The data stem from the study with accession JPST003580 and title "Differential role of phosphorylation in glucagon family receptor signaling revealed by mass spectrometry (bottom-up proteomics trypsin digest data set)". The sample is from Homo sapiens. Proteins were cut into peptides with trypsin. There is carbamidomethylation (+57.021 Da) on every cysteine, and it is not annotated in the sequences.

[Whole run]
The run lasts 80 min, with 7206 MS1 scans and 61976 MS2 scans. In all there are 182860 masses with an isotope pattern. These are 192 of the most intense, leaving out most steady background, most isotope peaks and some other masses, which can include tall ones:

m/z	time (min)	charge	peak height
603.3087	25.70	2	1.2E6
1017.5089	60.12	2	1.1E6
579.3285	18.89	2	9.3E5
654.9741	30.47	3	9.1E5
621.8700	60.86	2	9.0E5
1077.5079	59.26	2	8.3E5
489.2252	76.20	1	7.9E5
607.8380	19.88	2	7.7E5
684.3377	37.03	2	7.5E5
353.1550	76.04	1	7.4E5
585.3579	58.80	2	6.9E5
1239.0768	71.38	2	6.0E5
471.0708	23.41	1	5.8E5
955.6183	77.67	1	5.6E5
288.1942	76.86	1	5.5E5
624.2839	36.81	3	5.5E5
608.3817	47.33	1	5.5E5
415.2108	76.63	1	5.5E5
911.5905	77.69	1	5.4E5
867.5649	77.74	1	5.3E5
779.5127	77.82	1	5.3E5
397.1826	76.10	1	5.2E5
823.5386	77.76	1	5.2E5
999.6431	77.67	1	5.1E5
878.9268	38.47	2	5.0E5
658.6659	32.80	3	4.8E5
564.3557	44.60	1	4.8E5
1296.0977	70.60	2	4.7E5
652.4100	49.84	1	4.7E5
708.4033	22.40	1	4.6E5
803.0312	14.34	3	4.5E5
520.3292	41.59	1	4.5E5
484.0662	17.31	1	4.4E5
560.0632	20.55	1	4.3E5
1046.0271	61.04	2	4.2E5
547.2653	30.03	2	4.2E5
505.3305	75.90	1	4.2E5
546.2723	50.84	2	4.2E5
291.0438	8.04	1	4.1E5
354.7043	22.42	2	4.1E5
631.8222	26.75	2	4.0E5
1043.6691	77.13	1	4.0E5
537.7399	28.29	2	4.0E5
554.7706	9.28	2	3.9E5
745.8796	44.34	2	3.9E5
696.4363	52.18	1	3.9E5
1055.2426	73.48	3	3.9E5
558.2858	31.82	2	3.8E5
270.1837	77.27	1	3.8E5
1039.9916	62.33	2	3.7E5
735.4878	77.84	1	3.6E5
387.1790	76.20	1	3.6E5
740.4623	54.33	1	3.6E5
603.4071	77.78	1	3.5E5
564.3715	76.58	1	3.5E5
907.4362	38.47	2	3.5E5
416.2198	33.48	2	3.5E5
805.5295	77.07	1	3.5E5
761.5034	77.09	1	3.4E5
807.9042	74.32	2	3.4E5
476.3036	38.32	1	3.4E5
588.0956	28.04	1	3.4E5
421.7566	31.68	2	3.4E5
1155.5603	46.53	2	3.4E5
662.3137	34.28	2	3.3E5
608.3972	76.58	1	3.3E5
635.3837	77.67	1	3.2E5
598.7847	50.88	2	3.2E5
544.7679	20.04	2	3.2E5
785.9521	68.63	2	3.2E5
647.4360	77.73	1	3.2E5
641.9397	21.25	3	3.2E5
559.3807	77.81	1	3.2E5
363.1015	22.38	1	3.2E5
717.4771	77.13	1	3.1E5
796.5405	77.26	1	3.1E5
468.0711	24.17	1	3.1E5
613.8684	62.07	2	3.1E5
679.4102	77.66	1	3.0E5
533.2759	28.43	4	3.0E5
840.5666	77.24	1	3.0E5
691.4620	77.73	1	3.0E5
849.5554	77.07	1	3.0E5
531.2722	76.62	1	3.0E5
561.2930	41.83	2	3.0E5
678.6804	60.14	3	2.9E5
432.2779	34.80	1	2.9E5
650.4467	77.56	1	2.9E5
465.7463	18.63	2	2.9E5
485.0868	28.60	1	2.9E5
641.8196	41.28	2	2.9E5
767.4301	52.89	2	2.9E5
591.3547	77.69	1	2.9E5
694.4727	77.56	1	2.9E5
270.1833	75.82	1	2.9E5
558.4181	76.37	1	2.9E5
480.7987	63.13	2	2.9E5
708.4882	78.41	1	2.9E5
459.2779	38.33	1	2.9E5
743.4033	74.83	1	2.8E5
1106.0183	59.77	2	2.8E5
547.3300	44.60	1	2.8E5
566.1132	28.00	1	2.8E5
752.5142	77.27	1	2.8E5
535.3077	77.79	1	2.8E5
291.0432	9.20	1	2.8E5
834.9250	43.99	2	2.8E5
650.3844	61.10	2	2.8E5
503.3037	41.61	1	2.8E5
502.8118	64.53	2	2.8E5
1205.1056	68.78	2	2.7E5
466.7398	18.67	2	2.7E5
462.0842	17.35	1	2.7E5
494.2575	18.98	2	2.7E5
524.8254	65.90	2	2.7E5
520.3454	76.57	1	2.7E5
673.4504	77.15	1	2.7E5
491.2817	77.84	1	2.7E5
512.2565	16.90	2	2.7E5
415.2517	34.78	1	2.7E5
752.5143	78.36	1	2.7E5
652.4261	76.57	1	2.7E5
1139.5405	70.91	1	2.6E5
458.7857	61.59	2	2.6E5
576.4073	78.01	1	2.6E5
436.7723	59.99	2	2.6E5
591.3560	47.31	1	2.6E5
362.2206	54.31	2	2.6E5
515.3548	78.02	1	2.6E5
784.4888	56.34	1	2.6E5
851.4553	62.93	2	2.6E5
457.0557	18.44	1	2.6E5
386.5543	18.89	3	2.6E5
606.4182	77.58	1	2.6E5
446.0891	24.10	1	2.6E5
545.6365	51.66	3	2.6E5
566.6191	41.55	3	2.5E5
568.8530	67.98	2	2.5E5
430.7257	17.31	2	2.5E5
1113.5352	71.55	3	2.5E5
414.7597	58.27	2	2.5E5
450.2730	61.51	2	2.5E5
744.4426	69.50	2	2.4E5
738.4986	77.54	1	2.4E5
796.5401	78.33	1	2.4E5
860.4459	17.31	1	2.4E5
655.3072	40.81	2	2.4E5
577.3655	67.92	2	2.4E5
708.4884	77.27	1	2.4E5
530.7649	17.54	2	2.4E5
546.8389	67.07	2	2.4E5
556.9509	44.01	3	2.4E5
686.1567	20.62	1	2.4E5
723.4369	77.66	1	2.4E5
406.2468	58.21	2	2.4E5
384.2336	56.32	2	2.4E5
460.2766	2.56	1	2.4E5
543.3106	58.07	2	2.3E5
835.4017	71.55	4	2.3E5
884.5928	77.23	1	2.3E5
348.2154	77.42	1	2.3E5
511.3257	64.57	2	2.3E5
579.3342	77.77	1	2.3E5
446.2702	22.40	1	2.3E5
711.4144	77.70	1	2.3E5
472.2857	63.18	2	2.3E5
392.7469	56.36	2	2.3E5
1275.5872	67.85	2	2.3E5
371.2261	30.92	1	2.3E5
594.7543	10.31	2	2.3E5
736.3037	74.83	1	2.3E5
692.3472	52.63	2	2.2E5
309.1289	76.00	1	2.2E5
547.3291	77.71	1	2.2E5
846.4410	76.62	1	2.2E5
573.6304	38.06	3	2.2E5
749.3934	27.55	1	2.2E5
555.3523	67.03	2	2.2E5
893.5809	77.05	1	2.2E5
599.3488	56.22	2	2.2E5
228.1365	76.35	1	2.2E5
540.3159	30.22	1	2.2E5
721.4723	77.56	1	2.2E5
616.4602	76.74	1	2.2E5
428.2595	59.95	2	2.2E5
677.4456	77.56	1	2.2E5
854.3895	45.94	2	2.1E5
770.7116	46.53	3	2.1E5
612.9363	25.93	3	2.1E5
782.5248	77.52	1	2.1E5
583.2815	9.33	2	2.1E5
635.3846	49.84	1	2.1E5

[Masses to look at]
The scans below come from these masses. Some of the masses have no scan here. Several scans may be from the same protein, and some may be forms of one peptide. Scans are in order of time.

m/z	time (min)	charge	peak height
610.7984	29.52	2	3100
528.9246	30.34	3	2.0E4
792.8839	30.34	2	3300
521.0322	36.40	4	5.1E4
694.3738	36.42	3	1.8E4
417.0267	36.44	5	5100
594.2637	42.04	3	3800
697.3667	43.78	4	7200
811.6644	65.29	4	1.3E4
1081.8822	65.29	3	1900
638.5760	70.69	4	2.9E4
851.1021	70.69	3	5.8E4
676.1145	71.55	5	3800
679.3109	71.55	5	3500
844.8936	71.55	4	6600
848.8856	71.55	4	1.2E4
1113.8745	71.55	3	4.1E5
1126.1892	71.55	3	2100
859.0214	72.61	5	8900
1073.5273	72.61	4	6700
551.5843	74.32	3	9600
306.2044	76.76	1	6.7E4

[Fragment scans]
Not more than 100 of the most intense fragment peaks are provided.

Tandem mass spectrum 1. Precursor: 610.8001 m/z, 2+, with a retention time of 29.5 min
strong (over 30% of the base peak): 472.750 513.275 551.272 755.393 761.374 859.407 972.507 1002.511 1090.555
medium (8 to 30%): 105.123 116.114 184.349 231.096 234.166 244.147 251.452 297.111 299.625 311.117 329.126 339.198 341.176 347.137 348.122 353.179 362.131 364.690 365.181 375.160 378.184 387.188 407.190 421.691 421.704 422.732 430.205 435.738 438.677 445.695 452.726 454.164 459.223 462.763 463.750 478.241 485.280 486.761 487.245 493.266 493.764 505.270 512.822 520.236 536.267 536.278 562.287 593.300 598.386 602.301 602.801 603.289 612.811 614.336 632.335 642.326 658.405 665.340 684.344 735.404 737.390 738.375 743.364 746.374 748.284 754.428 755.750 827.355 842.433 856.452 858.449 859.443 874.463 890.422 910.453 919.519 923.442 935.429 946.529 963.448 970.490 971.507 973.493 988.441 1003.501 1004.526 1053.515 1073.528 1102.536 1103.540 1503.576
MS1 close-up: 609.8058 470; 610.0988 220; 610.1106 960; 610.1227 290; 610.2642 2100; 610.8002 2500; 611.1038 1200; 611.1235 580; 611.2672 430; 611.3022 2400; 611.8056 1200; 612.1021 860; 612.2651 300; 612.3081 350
Best candidate: MSQLERNIET [firm, 99%]
Matched peaks:
- y5, 632.335
- y6, 761.374
- y7, 874.463
- y8, 1002.511
- b3, 347.137
- b7, 859.407
- b7^2+, 430.205
- b8, 972.507
- b9^2+, 551.272
- y2-18, 231.096
- y5-18, 614.336
- y6-18, 743.364
- y7-18, 856.452
- y9-18^2+, 536.278
- b3-18, 329.126
- b7-17^2+, 421.691
- b8-17^2+, 478.241
- int(LERN), 513.275

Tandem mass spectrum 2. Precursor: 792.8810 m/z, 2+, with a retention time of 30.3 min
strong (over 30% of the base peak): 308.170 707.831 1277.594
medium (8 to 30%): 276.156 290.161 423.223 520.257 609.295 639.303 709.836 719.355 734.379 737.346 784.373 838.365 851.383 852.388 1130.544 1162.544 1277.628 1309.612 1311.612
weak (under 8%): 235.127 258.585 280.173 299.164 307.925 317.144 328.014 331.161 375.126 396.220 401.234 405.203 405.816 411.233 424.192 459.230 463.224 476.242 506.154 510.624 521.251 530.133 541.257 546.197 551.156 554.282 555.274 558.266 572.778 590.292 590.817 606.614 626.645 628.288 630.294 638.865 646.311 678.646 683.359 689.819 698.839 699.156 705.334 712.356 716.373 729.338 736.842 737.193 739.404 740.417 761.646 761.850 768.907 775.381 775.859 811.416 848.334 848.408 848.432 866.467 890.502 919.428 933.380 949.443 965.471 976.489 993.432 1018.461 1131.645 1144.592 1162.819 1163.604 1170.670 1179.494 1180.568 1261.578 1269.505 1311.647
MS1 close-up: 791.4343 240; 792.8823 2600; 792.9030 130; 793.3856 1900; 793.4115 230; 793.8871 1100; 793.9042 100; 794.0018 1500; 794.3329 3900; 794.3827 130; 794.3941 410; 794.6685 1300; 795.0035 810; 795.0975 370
Best candidate: LGHPDTLNQGEFKE [firm, 99%]
Matched peaks:
- y2, 276.156
- y3, 423.223
- y5, 609.295
- y6, 737.346
- y7, 851.383
- y10, 1180.568
- y11, 1277.594
- y11^2+, 639.303
- y12^2+, 707.831
- b3, 308.170
- b5, 520.257
- b7, 734.379
- b8, 848.432
- b9, 976.489
- b11, 1162.544
- b12, 1309.612
- b13^2+, 719.355
- y11-18^2+, 630.294
- y12-18^2+, 698.839
- b3-18, 290.161
- b7-18, 716.373
- b11-18^2+, 572.778
- b12-18^2+, 646.311
- a3, 280.173
- prec-17^2+, 784.373
- int(PDTLN), 541.257
- y7 iso1, 852.388

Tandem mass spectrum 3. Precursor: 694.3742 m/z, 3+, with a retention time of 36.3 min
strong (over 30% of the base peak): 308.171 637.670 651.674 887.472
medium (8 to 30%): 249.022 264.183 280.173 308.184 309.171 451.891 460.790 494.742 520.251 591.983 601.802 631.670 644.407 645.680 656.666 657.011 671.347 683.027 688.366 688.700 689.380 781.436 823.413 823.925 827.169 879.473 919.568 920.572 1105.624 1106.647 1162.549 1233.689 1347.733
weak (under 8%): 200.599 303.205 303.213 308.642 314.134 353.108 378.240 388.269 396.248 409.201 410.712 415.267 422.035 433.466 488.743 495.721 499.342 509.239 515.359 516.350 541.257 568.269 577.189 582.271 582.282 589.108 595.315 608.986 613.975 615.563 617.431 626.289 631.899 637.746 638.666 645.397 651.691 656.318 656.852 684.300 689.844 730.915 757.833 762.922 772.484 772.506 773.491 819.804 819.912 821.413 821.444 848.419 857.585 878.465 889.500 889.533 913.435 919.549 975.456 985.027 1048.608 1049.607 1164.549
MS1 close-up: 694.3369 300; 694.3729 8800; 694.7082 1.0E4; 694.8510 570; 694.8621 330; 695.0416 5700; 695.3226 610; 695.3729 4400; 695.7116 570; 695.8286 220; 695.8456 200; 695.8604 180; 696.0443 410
Against scan 2, the neutral mass is about 496.35 Da heavier. Recurring here: scan 2's b3, b5, b8 and b11. Shifted by that mass: that scan's y2 to 772.506 (y6 here), y3 to 919.568 (y7 here), y5 to 1105.624 (y9 here), y6 to 1233.689 (y10 here), y7 to 1347.733 (y11 here).
Best candidate: LGHPDTLNQGEFKELVRK [firm, 99%]
Matched peaks:
- y2, 303.213
- y4, 515.359
- y5, 644.407
- y6, 772.506
- y7, 919.568
- y8, 1048.608
- y9, 1105.624
- y10, 1233.689
- y11, 1347.733
- y12^2+, 730.915
- y13^2+, 781.436
- y15^2+, 887.472
- y15^3+, 591.983
- y16^3+, 637.670
- b3, 308.171
- b5, 520.251
- b8, 848.419
- b9^2+, 488.743
- b11, 1162.549
- y6-17^2+, 378.240
- y15-18^2+, 878.465
- a3, 280.173
- prec-18^3+, 688.366
- prec-17^3+, 688.700
- int(PDT), 314.134
- int(PDTLN), 541.257
- y7 iso1, 920.572
- y8 iso1, 1049.607

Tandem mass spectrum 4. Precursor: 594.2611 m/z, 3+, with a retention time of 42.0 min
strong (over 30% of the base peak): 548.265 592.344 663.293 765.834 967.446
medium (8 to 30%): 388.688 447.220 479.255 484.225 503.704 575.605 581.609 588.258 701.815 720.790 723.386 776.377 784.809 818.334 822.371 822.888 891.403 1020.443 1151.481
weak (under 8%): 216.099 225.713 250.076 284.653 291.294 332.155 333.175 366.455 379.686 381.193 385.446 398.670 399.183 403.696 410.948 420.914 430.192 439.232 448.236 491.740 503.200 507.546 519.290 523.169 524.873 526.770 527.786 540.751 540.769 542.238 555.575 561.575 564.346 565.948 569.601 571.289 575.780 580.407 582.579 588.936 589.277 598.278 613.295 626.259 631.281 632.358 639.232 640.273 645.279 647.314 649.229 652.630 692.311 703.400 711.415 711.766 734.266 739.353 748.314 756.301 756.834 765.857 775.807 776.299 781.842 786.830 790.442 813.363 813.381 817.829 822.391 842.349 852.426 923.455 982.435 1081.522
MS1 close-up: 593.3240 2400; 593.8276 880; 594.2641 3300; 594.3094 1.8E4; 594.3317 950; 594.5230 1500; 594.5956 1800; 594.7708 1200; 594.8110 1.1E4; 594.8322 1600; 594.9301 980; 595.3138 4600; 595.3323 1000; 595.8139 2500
Best candidate: VIEHIMEDLDTNADK with a calcium ion in place of two protons (+37.947 Da); the site is not settled [good, 90%]
Matched peaks:
- y3, 333.175
- y4, 447.220
- y5, 548.265
- y6, 663.293
- y6^2+, 332.155
- y7, 776.377
- y7^2+, 388.688
- y13^2+, 784.809
- b4, 479.255
- b5, 592.344
- b6, 723.386
- b7, 852.426
- b8^2+, 503.200
- b14^2+, 817.829
- y4-17, 430.192
- y6-18, 645.279
- y7-18^2+, 379.686
- y12-17^2+, 711.766
- y13-18^2+, 775.807
- y13-17^2+, 776.299
- a5, 564.346
- prec-18^3+, 588.258
- int(TN), 216.099
- b14^2+ iso1, 818.334

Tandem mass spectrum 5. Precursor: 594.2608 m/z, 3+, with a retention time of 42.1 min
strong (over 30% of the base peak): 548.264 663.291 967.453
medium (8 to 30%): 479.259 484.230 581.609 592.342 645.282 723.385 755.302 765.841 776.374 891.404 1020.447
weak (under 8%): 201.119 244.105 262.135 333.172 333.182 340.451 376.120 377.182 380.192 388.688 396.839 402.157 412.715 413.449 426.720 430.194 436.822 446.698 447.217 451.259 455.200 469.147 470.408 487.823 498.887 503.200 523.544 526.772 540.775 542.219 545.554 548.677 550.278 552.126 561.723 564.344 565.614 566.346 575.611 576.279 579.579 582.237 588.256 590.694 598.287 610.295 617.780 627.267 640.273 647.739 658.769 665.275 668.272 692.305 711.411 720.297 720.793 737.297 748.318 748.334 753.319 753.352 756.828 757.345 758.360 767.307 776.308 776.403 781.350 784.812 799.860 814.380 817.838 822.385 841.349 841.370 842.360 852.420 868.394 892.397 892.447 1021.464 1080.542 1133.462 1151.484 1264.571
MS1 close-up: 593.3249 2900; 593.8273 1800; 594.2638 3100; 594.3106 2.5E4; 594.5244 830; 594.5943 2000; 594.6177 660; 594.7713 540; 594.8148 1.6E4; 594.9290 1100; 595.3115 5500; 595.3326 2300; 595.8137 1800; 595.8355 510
The same precursor as scan 4 and at about the same time. A modification may sit on another residue here, which would move the fragments between the two sites. Shared peaks include that scan's b5, b6, b7, b14^2+, y3, y4, y5 and y13^2+.
Best candidate: VIEHIMEDLDTNADK and a calcium ion in place of two protons (+37.947 Da), position not fixed by the fragments [good, 90%]
Matched peaks:
- y2, 262.135
- y3, 333.172
- y4, 447.217
- y5, 548.264
- y12^2+, 720.297
- y13^2+, 784.812
- y13^3+, 523.544
- y14^2+, 841.349
- b4, 479.259
- b5, 592.342
- b6, 723.385
- b7, 852.420
- b7^2+, 426.720
- b8, 967.453
- b8^2+, 484.230
- b9, 1080.542
- b9^2+, 540.775
- b14^2+, 817.838
- y4-17, 430.194
- y13-17^2+, 776.308
- b11-18^2+, 658.769
- prec-18^3+, 588.256
- int(IEH), 380.192
- int(TNAD), 402.157

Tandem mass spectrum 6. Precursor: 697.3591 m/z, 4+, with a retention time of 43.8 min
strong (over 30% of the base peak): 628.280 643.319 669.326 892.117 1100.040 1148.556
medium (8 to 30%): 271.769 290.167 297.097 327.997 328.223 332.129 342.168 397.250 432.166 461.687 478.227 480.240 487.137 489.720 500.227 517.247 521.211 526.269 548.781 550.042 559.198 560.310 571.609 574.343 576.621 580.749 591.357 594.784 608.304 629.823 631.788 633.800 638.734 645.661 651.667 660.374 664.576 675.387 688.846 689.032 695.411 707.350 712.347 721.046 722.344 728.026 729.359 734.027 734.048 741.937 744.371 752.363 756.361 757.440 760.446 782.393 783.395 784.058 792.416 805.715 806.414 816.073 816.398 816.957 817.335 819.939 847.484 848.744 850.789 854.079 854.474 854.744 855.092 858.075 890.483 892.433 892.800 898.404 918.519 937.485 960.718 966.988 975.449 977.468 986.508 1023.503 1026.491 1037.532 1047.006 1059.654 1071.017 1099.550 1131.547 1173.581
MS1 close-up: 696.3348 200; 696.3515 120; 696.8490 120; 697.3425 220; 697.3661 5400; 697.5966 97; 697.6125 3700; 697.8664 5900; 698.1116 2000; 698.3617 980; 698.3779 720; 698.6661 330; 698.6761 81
Best candidate: IINTFHQYSVKLGHPDTLNQGEFK [good, 90%]
Matched peaks:
- y4, 480.240
- y5, 608.304
- y6, 722.344
- y10, 1148.556
- y11^2+, 643.319
- y14^2+, 792.416
- y17^2+, 966.988
- y19^2+, 1099.550
- y20^3+, 782.393
- y21^3+, 816.073
- y22^3+, 854.079
- b14^2+, 819.939
- b18^3+, 689.032
- y9-18^2+, 517.247
- y14-18^2+, 783.395
- int(QYSV), 478.227
- int(NTFH), 500.227

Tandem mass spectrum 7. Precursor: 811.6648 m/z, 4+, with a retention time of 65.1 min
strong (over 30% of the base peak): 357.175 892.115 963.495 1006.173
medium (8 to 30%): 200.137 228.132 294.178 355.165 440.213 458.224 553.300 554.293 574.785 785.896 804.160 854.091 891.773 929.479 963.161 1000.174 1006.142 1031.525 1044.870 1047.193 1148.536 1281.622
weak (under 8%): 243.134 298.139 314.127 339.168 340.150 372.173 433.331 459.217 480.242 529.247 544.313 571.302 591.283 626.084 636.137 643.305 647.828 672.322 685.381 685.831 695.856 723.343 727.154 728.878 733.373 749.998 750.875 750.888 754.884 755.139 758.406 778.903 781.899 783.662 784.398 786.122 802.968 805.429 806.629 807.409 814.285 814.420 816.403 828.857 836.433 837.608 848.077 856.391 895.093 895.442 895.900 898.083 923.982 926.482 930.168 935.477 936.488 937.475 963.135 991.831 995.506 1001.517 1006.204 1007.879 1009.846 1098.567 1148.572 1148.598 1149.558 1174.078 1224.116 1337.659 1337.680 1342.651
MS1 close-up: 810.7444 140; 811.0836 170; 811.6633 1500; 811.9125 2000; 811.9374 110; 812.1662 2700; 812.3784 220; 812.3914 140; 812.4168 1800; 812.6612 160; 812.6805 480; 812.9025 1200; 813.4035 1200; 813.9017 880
Against scan 6, the neutral mass is about 457.22 Da heavier. Shared peaks include that scan's y4, y10, y11^2+ and y22^3+.
Best candidate: NIETIINTFHQYSVKLGHPDTLNQGEFK [good, 90%]
Matched peaks:
- y2, 294.178
- y4, 480.242
- y8, 936.488
- y10, 1148.572
- y10^2+, 574.785
- y11^2+, 643.305
- y12, 1342.651
- y19^3+, 733.373
- y22^3+, 854.091
- y23^3+, 891.773
- y24^3+, 929.479
- y25^3+, 963.161
- y26^3+, 1006.173
- y26^4+, 754.884
- b2, 228.132
- b3, 357.175
- b4, 458.224
- b5, 571.302
- y5-17, 591.283
- b3-18, 339.168
- b3-17, 340.150
- b4-18, 440.213
- b5-18, 553.300
- b11-17^2+, 647.828
- b12-18^2+, 728.878
- a2, 200.137
- prec-17^4+, 807.409
- int(IE), 243.134
- y26^4+ iso1, 755.139
- y23^3+ iso1, 892.115

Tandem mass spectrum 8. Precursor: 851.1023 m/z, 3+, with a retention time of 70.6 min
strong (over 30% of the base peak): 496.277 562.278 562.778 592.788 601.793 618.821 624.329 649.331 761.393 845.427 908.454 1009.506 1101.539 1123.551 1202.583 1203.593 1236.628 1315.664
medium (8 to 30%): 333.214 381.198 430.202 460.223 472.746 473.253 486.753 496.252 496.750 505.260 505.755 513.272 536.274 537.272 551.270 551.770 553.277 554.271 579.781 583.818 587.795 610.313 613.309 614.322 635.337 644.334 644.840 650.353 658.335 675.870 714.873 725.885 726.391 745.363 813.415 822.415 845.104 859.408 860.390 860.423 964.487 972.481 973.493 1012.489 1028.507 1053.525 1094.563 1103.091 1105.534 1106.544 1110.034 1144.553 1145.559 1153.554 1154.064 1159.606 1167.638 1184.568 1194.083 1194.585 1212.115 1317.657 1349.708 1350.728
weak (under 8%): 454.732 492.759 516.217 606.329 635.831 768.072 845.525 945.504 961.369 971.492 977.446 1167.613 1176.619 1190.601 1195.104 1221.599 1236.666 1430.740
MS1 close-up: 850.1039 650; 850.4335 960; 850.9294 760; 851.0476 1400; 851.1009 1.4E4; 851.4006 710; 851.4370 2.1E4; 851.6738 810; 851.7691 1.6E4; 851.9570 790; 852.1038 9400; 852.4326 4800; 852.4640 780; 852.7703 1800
Against scan 1, the neutral mass is about 1330.70 Da heavier. Recurring here: scan 1's b7, b7^2+ and b9^2+.
Best candidate: MSQLERNIETIINTFHQYSVK [firm, 99%]
Matched peaks:
- y3, 333.214
- y4, 496.277
- y5, 624.329
- y6, 761.393
- y6^2+, 381.198
- y7, 908.454
- y7^2+, 454.732
- y8, 1009.506
- y8^2+, 505.260
- y9, 1123.551
- y9^2+, 562.278
- y10, 1236.628
- y10^2+, 618.821
- y11, 1349.708
- y12^2+, 725.885
- y18^2+, 1103.091
- b4, 460.223
- b6, 745.363
- b7, 859.408
- b7^2+, 430.202
- b8, 972.481
- b8^2+, 486.753
- b9, 1101.539
- b9^2+, 551.270
- b10, 1202.583
- b10^2+, 601.793
- b11, 1315.664
- b11^2+, 658.335
- b12^2+, 714.873
- b14^2+, 822.415
- b16^2+, 964.487
- b17^2+, 1028.507
- b18^2+, 1110.034
- b19^2+, 1153.554
- y5-18, 606.329
- y8-18^2+, 496.252
- y8-17^2+, 496.750
- y9-18, 1105.534
- y9-17, 1106.544
- y9-18^2+, 553.277
- y10-17^2+, 610.313
- y16-17^2+, 973.493
- y18-17^2+, 1094.563
- b10-18, 1184.568
- b10-18^2+, 592.788
- b11-18^2+, 649.331
- b14-18^2+, 813.415
- b19-18^2+, 1144.553
- b20-18^2+, 1194.083
- b20-17^2+, 1194.585
- prec-18^3+, 845.104
- prec-17^3+, 845.427
- int(HQYS), 516.217
- b9^2+ iso1, 551.770
- y9^2+ iso1, 562.778
- y12^2+ iso1, 726.391
- b19^2+ iso1, 1154.064
- b10 iso1, 1203.593

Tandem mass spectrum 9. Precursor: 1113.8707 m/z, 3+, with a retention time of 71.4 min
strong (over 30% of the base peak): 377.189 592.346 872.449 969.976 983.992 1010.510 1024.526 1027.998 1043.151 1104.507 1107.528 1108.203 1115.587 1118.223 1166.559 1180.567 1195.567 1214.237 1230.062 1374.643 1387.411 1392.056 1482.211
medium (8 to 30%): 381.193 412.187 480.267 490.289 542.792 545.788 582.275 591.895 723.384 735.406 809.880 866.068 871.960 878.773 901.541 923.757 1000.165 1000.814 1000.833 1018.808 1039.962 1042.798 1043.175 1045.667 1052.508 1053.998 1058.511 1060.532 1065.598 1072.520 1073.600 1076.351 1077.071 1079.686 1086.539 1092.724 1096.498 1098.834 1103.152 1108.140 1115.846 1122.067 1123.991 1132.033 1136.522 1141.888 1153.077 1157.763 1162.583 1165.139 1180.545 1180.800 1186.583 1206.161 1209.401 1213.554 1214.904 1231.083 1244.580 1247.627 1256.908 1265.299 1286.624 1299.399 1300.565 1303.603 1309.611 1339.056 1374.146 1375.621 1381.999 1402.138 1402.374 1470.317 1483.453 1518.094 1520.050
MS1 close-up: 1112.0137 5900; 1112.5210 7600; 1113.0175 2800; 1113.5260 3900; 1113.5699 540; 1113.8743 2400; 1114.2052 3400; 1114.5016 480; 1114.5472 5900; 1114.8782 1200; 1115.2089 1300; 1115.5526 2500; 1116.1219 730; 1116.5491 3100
Best candidate: VIEHIMEDLDTNADKQ(deam)LSFEEFIMLMAR [speculative, 25%]; else VIEHIMEDLDTN(deam)ADKQLSFEEFIMLMAR [speculative, 25%]; else VIEHIMEDLDTNADKQLSFEEFIMLMAR with an M+1 precursor [speculative, 20%]; else something else [speculative, 30%]
Matched peaks, taking the likeliest candidate:
- y3, 377.189
- y4, 490.289
- y8, 1010.510
- y10, 1286.624
- y14^2+, 872.449
- y21^2+, 1244.580
- y23^2+, 1374.643
- y26^3+, 1043.151
- b5, 592.346
- b6, 723.384
- b10, 1195.567
- b17^2+, 983.992
- b21^2+, 1230.062
- b22^2+, 1303.603
- b25^2+, 1482.211
- prec-17^3+, 1108.203

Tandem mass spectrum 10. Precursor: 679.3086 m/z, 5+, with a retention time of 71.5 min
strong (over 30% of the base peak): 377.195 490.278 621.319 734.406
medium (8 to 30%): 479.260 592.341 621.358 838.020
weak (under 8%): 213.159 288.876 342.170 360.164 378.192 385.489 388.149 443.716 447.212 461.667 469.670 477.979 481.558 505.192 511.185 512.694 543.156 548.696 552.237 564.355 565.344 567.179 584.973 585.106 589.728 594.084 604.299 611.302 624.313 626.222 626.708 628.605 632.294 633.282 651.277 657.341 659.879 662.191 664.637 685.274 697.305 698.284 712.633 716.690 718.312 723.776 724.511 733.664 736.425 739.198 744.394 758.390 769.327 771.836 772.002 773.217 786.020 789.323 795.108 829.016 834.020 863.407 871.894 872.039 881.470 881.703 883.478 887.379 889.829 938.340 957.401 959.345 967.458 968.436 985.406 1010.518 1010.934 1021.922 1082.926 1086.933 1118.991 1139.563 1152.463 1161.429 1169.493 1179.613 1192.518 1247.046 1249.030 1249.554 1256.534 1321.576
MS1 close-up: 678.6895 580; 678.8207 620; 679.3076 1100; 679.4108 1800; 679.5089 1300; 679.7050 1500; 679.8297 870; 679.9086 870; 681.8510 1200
Best candidate: VIEHIM(ox)EDLDTNADKQLSFEEFIMLMAR + a calcium ion in place of two protons (+37.947 Da) (site open) [tentative, 40%]; else something else [tentative, 60%]
Matched peaks:
- y3, 377.195
- y4, 490.278
- y5, 621.319
- y6, 734.406
- y7, 881.470
- y8, 1010.518
- y9, 1139.563
- b2, 213.159
- b4, 479.260
- b5, 592.341
- b21^2+, 1256.534
- b21^3+, 838.020
- b24^3+, 968.436
- y3-17, 360.164
- y5-17, 604.299
- b8-64, 957.401
- b19-17^2+, 1118.991
- b22-17^2+, 1321.576

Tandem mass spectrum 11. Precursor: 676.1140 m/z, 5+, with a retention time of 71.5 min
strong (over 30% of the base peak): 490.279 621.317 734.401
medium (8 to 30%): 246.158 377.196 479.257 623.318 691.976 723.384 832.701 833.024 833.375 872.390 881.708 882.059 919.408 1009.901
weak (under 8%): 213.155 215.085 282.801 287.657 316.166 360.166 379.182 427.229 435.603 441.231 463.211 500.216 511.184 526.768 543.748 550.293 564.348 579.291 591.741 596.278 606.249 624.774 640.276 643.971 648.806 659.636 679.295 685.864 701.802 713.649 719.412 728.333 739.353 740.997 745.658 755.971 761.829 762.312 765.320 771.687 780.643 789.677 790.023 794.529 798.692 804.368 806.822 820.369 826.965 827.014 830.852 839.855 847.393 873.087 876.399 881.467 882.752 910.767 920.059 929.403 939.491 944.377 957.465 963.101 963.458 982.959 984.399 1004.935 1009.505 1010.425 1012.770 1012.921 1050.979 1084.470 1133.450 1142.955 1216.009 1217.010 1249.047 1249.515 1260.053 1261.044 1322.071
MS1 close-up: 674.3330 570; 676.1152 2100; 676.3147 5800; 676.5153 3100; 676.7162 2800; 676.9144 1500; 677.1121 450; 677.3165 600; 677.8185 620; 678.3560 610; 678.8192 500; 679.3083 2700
Best candidate: VIEHIMEDLDTNADKQLSFEEFIMLMAR with a calcium ion in place of two protons (+37.947 Da); the site is not settled [tentative, 40%]; else something else [tentative, 60%]
Matched peaks:
- y2, 246.158
- y3, 377.196
- y4, 490.279
- y5, 621.317
- y6, 734.401
- y7, 881.467
- y7^2+, 441.231
- b2, 213.155
- b4, 479.257
- b6, 723.384
- b11^2+, 648.806
- b21^3+, 832.701
- b22^2+, 1322.071
- b22^3+, 881.708
- b23^3+, 919.408
- b24^3+, 963.101
- y3-17, 360.166
- int(LMA), 316.166

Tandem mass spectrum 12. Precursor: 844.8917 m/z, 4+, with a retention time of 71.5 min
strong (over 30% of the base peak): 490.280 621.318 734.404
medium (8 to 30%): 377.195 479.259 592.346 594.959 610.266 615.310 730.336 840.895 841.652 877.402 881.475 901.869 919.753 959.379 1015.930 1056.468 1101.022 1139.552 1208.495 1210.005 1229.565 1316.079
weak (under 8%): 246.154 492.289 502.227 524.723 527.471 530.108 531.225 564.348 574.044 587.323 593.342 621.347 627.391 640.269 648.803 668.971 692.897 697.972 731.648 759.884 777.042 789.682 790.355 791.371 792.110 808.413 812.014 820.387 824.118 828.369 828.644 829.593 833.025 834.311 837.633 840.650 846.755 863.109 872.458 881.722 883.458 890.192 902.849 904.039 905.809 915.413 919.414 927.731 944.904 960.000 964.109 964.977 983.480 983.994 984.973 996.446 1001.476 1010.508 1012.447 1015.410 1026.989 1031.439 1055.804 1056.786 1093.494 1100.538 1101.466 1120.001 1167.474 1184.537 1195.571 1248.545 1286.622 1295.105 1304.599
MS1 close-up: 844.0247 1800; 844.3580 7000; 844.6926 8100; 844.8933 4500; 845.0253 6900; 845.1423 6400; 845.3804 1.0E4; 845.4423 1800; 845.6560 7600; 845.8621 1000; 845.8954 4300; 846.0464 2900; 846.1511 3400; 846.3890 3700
Best candidate: VIEHIMEDLDTNADKQLSFEEFIMLMAR, carrying a calcium ion in place of two protons (+37.947 Da) at an undetermined site [good, 90%]
Matched peaks:
- y2, 246.154
- y3, 377.195
- y4, 490.280
- y5, 621.318
- y6, 734.404
- y7, 881.475
- y8, 1010.508
- y25^3+, 1012.447
- b4, 479.259
- b5, 592.346
- b10, 1195.571
- b11^2+, 648.803
- b17^2+, 983.480
- b18^2+, 1026.989
- b19^2+, 1100.538
- b20^3+, 789.682
- b21^2+, 1248.545
- b22^3+, 881.722
- b23^3+, 919.414
- b14-17^2+, 790.355
- a5, 564.348
- prec-17^4+, 840.650
- b23^3+ iso1, 919.753

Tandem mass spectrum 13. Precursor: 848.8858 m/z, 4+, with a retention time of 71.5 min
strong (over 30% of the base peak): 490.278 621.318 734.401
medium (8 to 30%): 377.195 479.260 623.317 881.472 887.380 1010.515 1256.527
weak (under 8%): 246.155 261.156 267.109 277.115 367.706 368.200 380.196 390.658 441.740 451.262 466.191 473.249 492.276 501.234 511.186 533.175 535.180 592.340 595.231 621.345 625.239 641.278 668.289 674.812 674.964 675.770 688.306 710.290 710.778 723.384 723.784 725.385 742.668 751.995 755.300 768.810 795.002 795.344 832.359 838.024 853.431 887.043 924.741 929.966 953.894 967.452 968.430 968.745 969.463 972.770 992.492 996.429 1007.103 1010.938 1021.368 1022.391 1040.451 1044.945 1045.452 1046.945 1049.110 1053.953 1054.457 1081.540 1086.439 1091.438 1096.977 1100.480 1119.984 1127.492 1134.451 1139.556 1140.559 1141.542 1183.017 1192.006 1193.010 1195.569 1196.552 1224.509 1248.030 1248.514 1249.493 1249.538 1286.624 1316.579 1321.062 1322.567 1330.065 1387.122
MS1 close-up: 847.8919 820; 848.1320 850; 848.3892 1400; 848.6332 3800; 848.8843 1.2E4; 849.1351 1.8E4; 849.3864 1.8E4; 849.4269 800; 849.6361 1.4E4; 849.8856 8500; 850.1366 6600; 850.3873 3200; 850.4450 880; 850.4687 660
Against scan 12, this peptide measures about 15.98 Da heavier. Recurring here: that scan's b5, y2, y3, y4, y5, y6, y7 and y8. Moved by the same mass, divided by the ion's charge: scan 12's b20^3+ to 795.002, b21^2+ to 1256.527, b22^3+ to 887.043, b23^3+ to 924.741.
Best candidate: VIEHIM(ox)EDLDTNADKQLSFEEFIMLMAR and a calcium ion in place of two protons (+37.947 Da), position not fixed by the fragments [good, 90%]
Matched peaks:
- y2, 246.155
- y3, 377.195
- y4, 490.278
- y5, 621.318
- y6, 734.401
- y6^2+, 367.706
- y7, 881.472
- y8, 1010.515
- y9, 1139.556
- y10, 1286.624
- b4, 479.260
- b5, 592.340
- b8, 1021.368
- b9, 1134.451
- b10, 1249.493
- b11^2+, 675.770
- b16^2+, 953.894
- b18^2+, 1053.953
- b19^2+, 1127.492
- b19^3+, 751.995
- b20^2+, 1192.006
- b20^3+, 795.002
- b21^2+, 1256.527
- b21^3+, 838.024
- b22^2+, 1330.065
- b22^3+, 887.043
- b23^3+, 924.741
- b24^3+, 968.430
- y4-17, 473.249
- y8-18, 992.492
- b12-18^2+, 723.784
- b18-18^2+, 1044.945
- b18-17^2+, 1045.452
- b20-18^2+, 1183.017
- b21-17^2+, 1248.030
- b22-18^2+, 1321.062
- a4, 451.262
- int(FI), 261.156
- int(EH), 267.109
- int(FE), 277.115
- b20^3+ iso1, 795.344
- b22^3+ iso1, 887.380
- b18^2+ iso1, 1054.457

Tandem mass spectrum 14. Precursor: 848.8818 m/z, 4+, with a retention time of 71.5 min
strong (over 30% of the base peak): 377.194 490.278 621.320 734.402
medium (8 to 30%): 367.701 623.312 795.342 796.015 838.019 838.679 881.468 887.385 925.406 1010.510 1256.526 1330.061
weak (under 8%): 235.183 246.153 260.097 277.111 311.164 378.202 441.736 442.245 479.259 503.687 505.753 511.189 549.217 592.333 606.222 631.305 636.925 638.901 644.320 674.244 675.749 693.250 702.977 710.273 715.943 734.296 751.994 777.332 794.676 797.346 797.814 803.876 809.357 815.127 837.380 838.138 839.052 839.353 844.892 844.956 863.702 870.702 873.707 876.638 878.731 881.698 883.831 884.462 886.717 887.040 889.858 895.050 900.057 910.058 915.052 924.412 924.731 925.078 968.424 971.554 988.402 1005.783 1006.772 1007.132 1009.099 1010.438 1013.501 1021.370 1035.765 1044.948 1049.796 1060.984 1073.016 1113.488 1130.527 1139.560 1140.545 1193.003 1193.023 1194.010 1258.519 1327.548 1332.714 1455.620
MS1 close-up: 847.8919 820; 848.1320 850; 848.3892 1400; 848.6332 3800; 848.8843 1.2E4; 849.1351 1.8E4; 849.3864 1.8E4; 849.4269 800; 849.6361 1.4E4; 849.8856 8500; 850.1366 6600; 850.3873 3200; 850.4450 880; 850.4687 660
Best candidate: VIEHIM(ox)EDLDTNADKQLSFEEFIMLMAR + a calcium ion in place of two protons (+37.947 Da) (site open) [tentative, 40%]; else something else [tentative, 60%]
Matched peaks:
- y2, 246.153
- y3, 377.194
- y4, 490.278
- y5, 621.320
- y5^2+, 311.164
- y6, 734.402
- y6^2+, 367.701
- y7, 881.468
- y8, 1010.510
- y8^2+, 505.753
- y9, 1139.560
- b6, 777.332
- b8, 1021.370
- b8^2+, 511.189
- b15^2+, 889.858
- b17^2+, 1010.438
- b18^3+, 702.977
- b19^3+, 751.994
- b21^2+, 1256.526
- b21^3+, 838.019
- b22^2+, 1330.061
- b22^3+, 887.040
- b23^3+, 924.731
- b24^3+, 968.424
- b26^3+, 1049.796
- y17-17^2+, 1013.501
- b18-18^2+, 1044.948

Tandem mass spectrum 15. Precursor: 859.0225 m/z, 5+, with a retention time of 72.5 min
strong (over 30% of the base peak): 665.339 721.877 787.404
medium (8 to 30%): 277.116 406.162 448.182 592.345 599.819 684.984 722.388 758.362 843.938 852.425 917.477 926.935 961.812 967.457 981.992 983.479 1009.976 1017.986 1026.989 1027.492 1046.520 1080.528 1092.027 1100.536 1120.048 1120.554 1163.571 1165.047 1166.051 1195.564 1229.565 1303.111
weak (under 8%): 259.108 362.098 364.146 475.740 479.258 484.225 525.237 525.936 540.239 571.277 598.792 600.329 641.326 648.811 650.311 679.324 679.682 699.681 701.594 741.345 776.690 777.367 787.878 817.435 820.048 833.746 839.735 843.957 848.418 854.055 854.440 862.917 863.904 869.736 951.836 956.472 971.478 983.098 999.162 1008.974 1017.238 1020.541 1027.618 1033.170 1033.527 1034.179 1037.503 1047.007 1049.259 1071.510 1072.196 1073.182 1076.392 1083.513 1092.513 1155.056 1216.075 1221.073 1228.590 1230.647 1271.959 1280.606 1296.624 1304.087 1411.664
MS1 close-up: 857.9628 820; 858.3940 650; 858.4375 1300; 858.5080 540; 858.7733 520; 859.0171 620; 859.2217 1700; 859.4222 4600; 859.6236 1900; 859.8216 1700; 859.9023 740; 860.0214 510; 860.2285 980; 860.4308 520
Compared with scan 12, the neutral mass is about 914.54 Da heavier. The peaks in common include scan 12's b4, b5, b10, b11^2+, b17^2+, b18^2+ and b19^2+.
Best candidate: VIEHIMEDLDTNADKQLSFEEFIMLMARLTWASHEK [firm, 99%]
Matched peaks:
- y5, 571.277
- y8, 971.478
- y10^2+, 599.819
- y11^2+, 665.339
- y12^2+, 721.877
- y13^2+, 787.404
- y14^2+, 843.938
- y15^2+, 917.477
- y16^2+, 981.992
- y17^2+, 1046.520
- y18^2+, 1120.048
- y19^2+, 1163.571
- y25^3+, 999.162
- b4, 479.258
- b5, 592.345
- b7, 852.425
- b8, 967.457
- b8^2+, 484.225
- b9, 1080.528
- b10, 1195.564
- b11, 1296.624
- b11^2+, 648.811
- b13^2+, 741.345
- b15^2+, 862.917
- b16^2+, 926.935
- b17^2+, 983.479
- b18^2+, 1026.989
- b19^2+, 1100.536
- b20^2+, 1165.047
- b21^2+, 1229.565
- b21^3+, 820.048
- b22^2+, 1303.111
- y17-18^2+, 1037.503
- y19-17^2+, 1155.056
- b18-18^2+, 1017.986
- b19-17^2+, 1092.027
- b21-17^2+, 1221.073
- int(FE-18), 259.108
- int(FE), 277.116
- int(SFE), 364.146
- int(FEE), 406.162
- b18^2+ iso1, 1027.492

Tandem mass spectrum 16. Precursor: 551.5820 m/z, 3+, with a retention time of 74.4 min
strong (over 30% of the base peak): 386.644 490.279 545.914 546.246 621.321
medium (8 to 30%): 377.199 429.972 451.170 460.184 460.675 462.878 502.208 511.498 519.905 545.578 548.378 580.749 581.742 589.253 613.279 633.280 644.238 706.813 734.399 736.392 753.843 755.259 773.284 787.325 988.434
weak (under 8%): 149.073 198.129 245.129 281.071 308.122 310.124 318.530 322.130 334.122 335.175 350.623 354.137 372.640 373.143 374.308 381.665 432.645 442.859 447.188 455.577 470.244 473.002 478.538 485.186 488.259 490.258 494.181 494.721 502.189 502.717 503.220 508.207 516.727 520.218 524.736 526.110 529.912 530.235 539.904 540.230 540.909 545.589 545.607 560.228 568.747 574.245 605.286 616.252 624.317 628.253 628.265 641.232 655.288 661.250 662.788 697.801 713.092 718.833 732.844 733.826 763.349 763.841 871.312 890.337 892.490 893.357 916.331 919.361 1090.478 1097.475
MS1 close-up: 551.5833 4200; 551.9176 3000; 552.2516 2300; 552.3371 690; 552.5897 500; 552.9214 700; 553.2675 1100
Best candidate: unassigned

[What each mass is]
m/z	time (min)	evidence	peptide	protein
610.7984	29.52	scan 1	MSQLERNIET	S100A9
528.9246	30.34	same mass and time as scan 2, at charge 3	LGHPDTLNQGEFKE	S100A9
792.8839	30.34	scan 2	LGHPDTLNQGEFKE	S100A9
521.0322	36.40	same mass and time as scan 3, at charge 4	LGHPDTLNQGEFKELVRK	S100A9
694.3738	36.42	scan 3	LGHPDTLNQGEFKELVRK	S100A9
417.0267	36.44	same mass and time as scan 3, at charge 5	LGHPDTLNQGEFKELVRK	S100A9
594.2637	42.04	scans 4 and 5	VIEHIMEDLDTNADK + a calcium ion in place of two protons (+37.947 Da) (site open)	S100A9
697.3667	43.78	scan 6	IINTFHQYSVKLGHPDTLNQGEFK	S100A9
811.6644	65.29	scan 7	NIETIINTFHQYSVKLGHPDTLNQGEFK	S100A9
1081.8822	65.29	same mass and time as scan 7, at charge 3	NIETIINTFHQYSVKLGHPDTLNQGEFK	S100A9
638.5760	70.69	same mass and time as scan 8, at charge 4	MSQLERNIETIINTFHQYSVK	S100A9
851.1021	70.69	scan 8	MSQLERNIETIINTFHQYSVK	S100A9
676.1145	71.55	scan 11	VIEHIMEDLDTNADKQLSFEEFIMLMAR with a calcium ion in place of two protons (+37.947 Da) (unlocalised) (only a guess)	S100A9, if the peptide is right
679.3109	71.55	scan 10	VIEHIM(ox)EDLDTNADKQLSFEEFIMLMAR, carrying a calcium ion in place of two protons (+37.947 Da) at an undetermined site (only a guess)	S100A9, if the peptide is right
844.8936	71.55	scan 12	VIEHIMEDLDTNADKQLSFEEFIMLMAR + a calcium ion in place of two protons (+37.947 Da) (site open)	S100A9
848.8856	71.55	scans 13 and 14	VIEHIM(ox)EDLDTNADKQLSFEEFIMLMAR with a calcium ion in place of two protons (+37.947 Da) (unlocalised)	S100A9
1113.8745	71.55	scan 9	VIEHIMEDLDTNADKQ(deam)LSFEEFIMLMAR (only a guess)	S100A9, if the peptide is right
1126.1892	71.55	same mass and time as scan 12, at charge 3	VIEHIMEDLDTNADKQLSFEEFIMLMAR + a calcium ion in place of two protons (+37.947 Da) (site open)	S100A9
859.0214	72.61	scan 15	VIEHIMEDLDTNADKQLSFEEFIMLMARLTWASHEK	S100A9
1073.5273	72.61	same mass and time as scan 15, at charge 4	VIEHIMEDLDTNADKQLSFEEFIMLMARLTWASHEK	S100A9
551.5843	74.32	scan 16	no label	-
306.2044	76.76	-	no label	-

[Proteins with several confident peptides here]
- Scans 1, 2, 3, 4, 5, 6, 7, 8, 12, 13 and 15: 9 peptides of Protein S100-A9 (S100A9, P06702). These scans cover residues 5-43 and 58-93 of its 114 residues. Scans 9, 10, 11 and 14 may belong here too.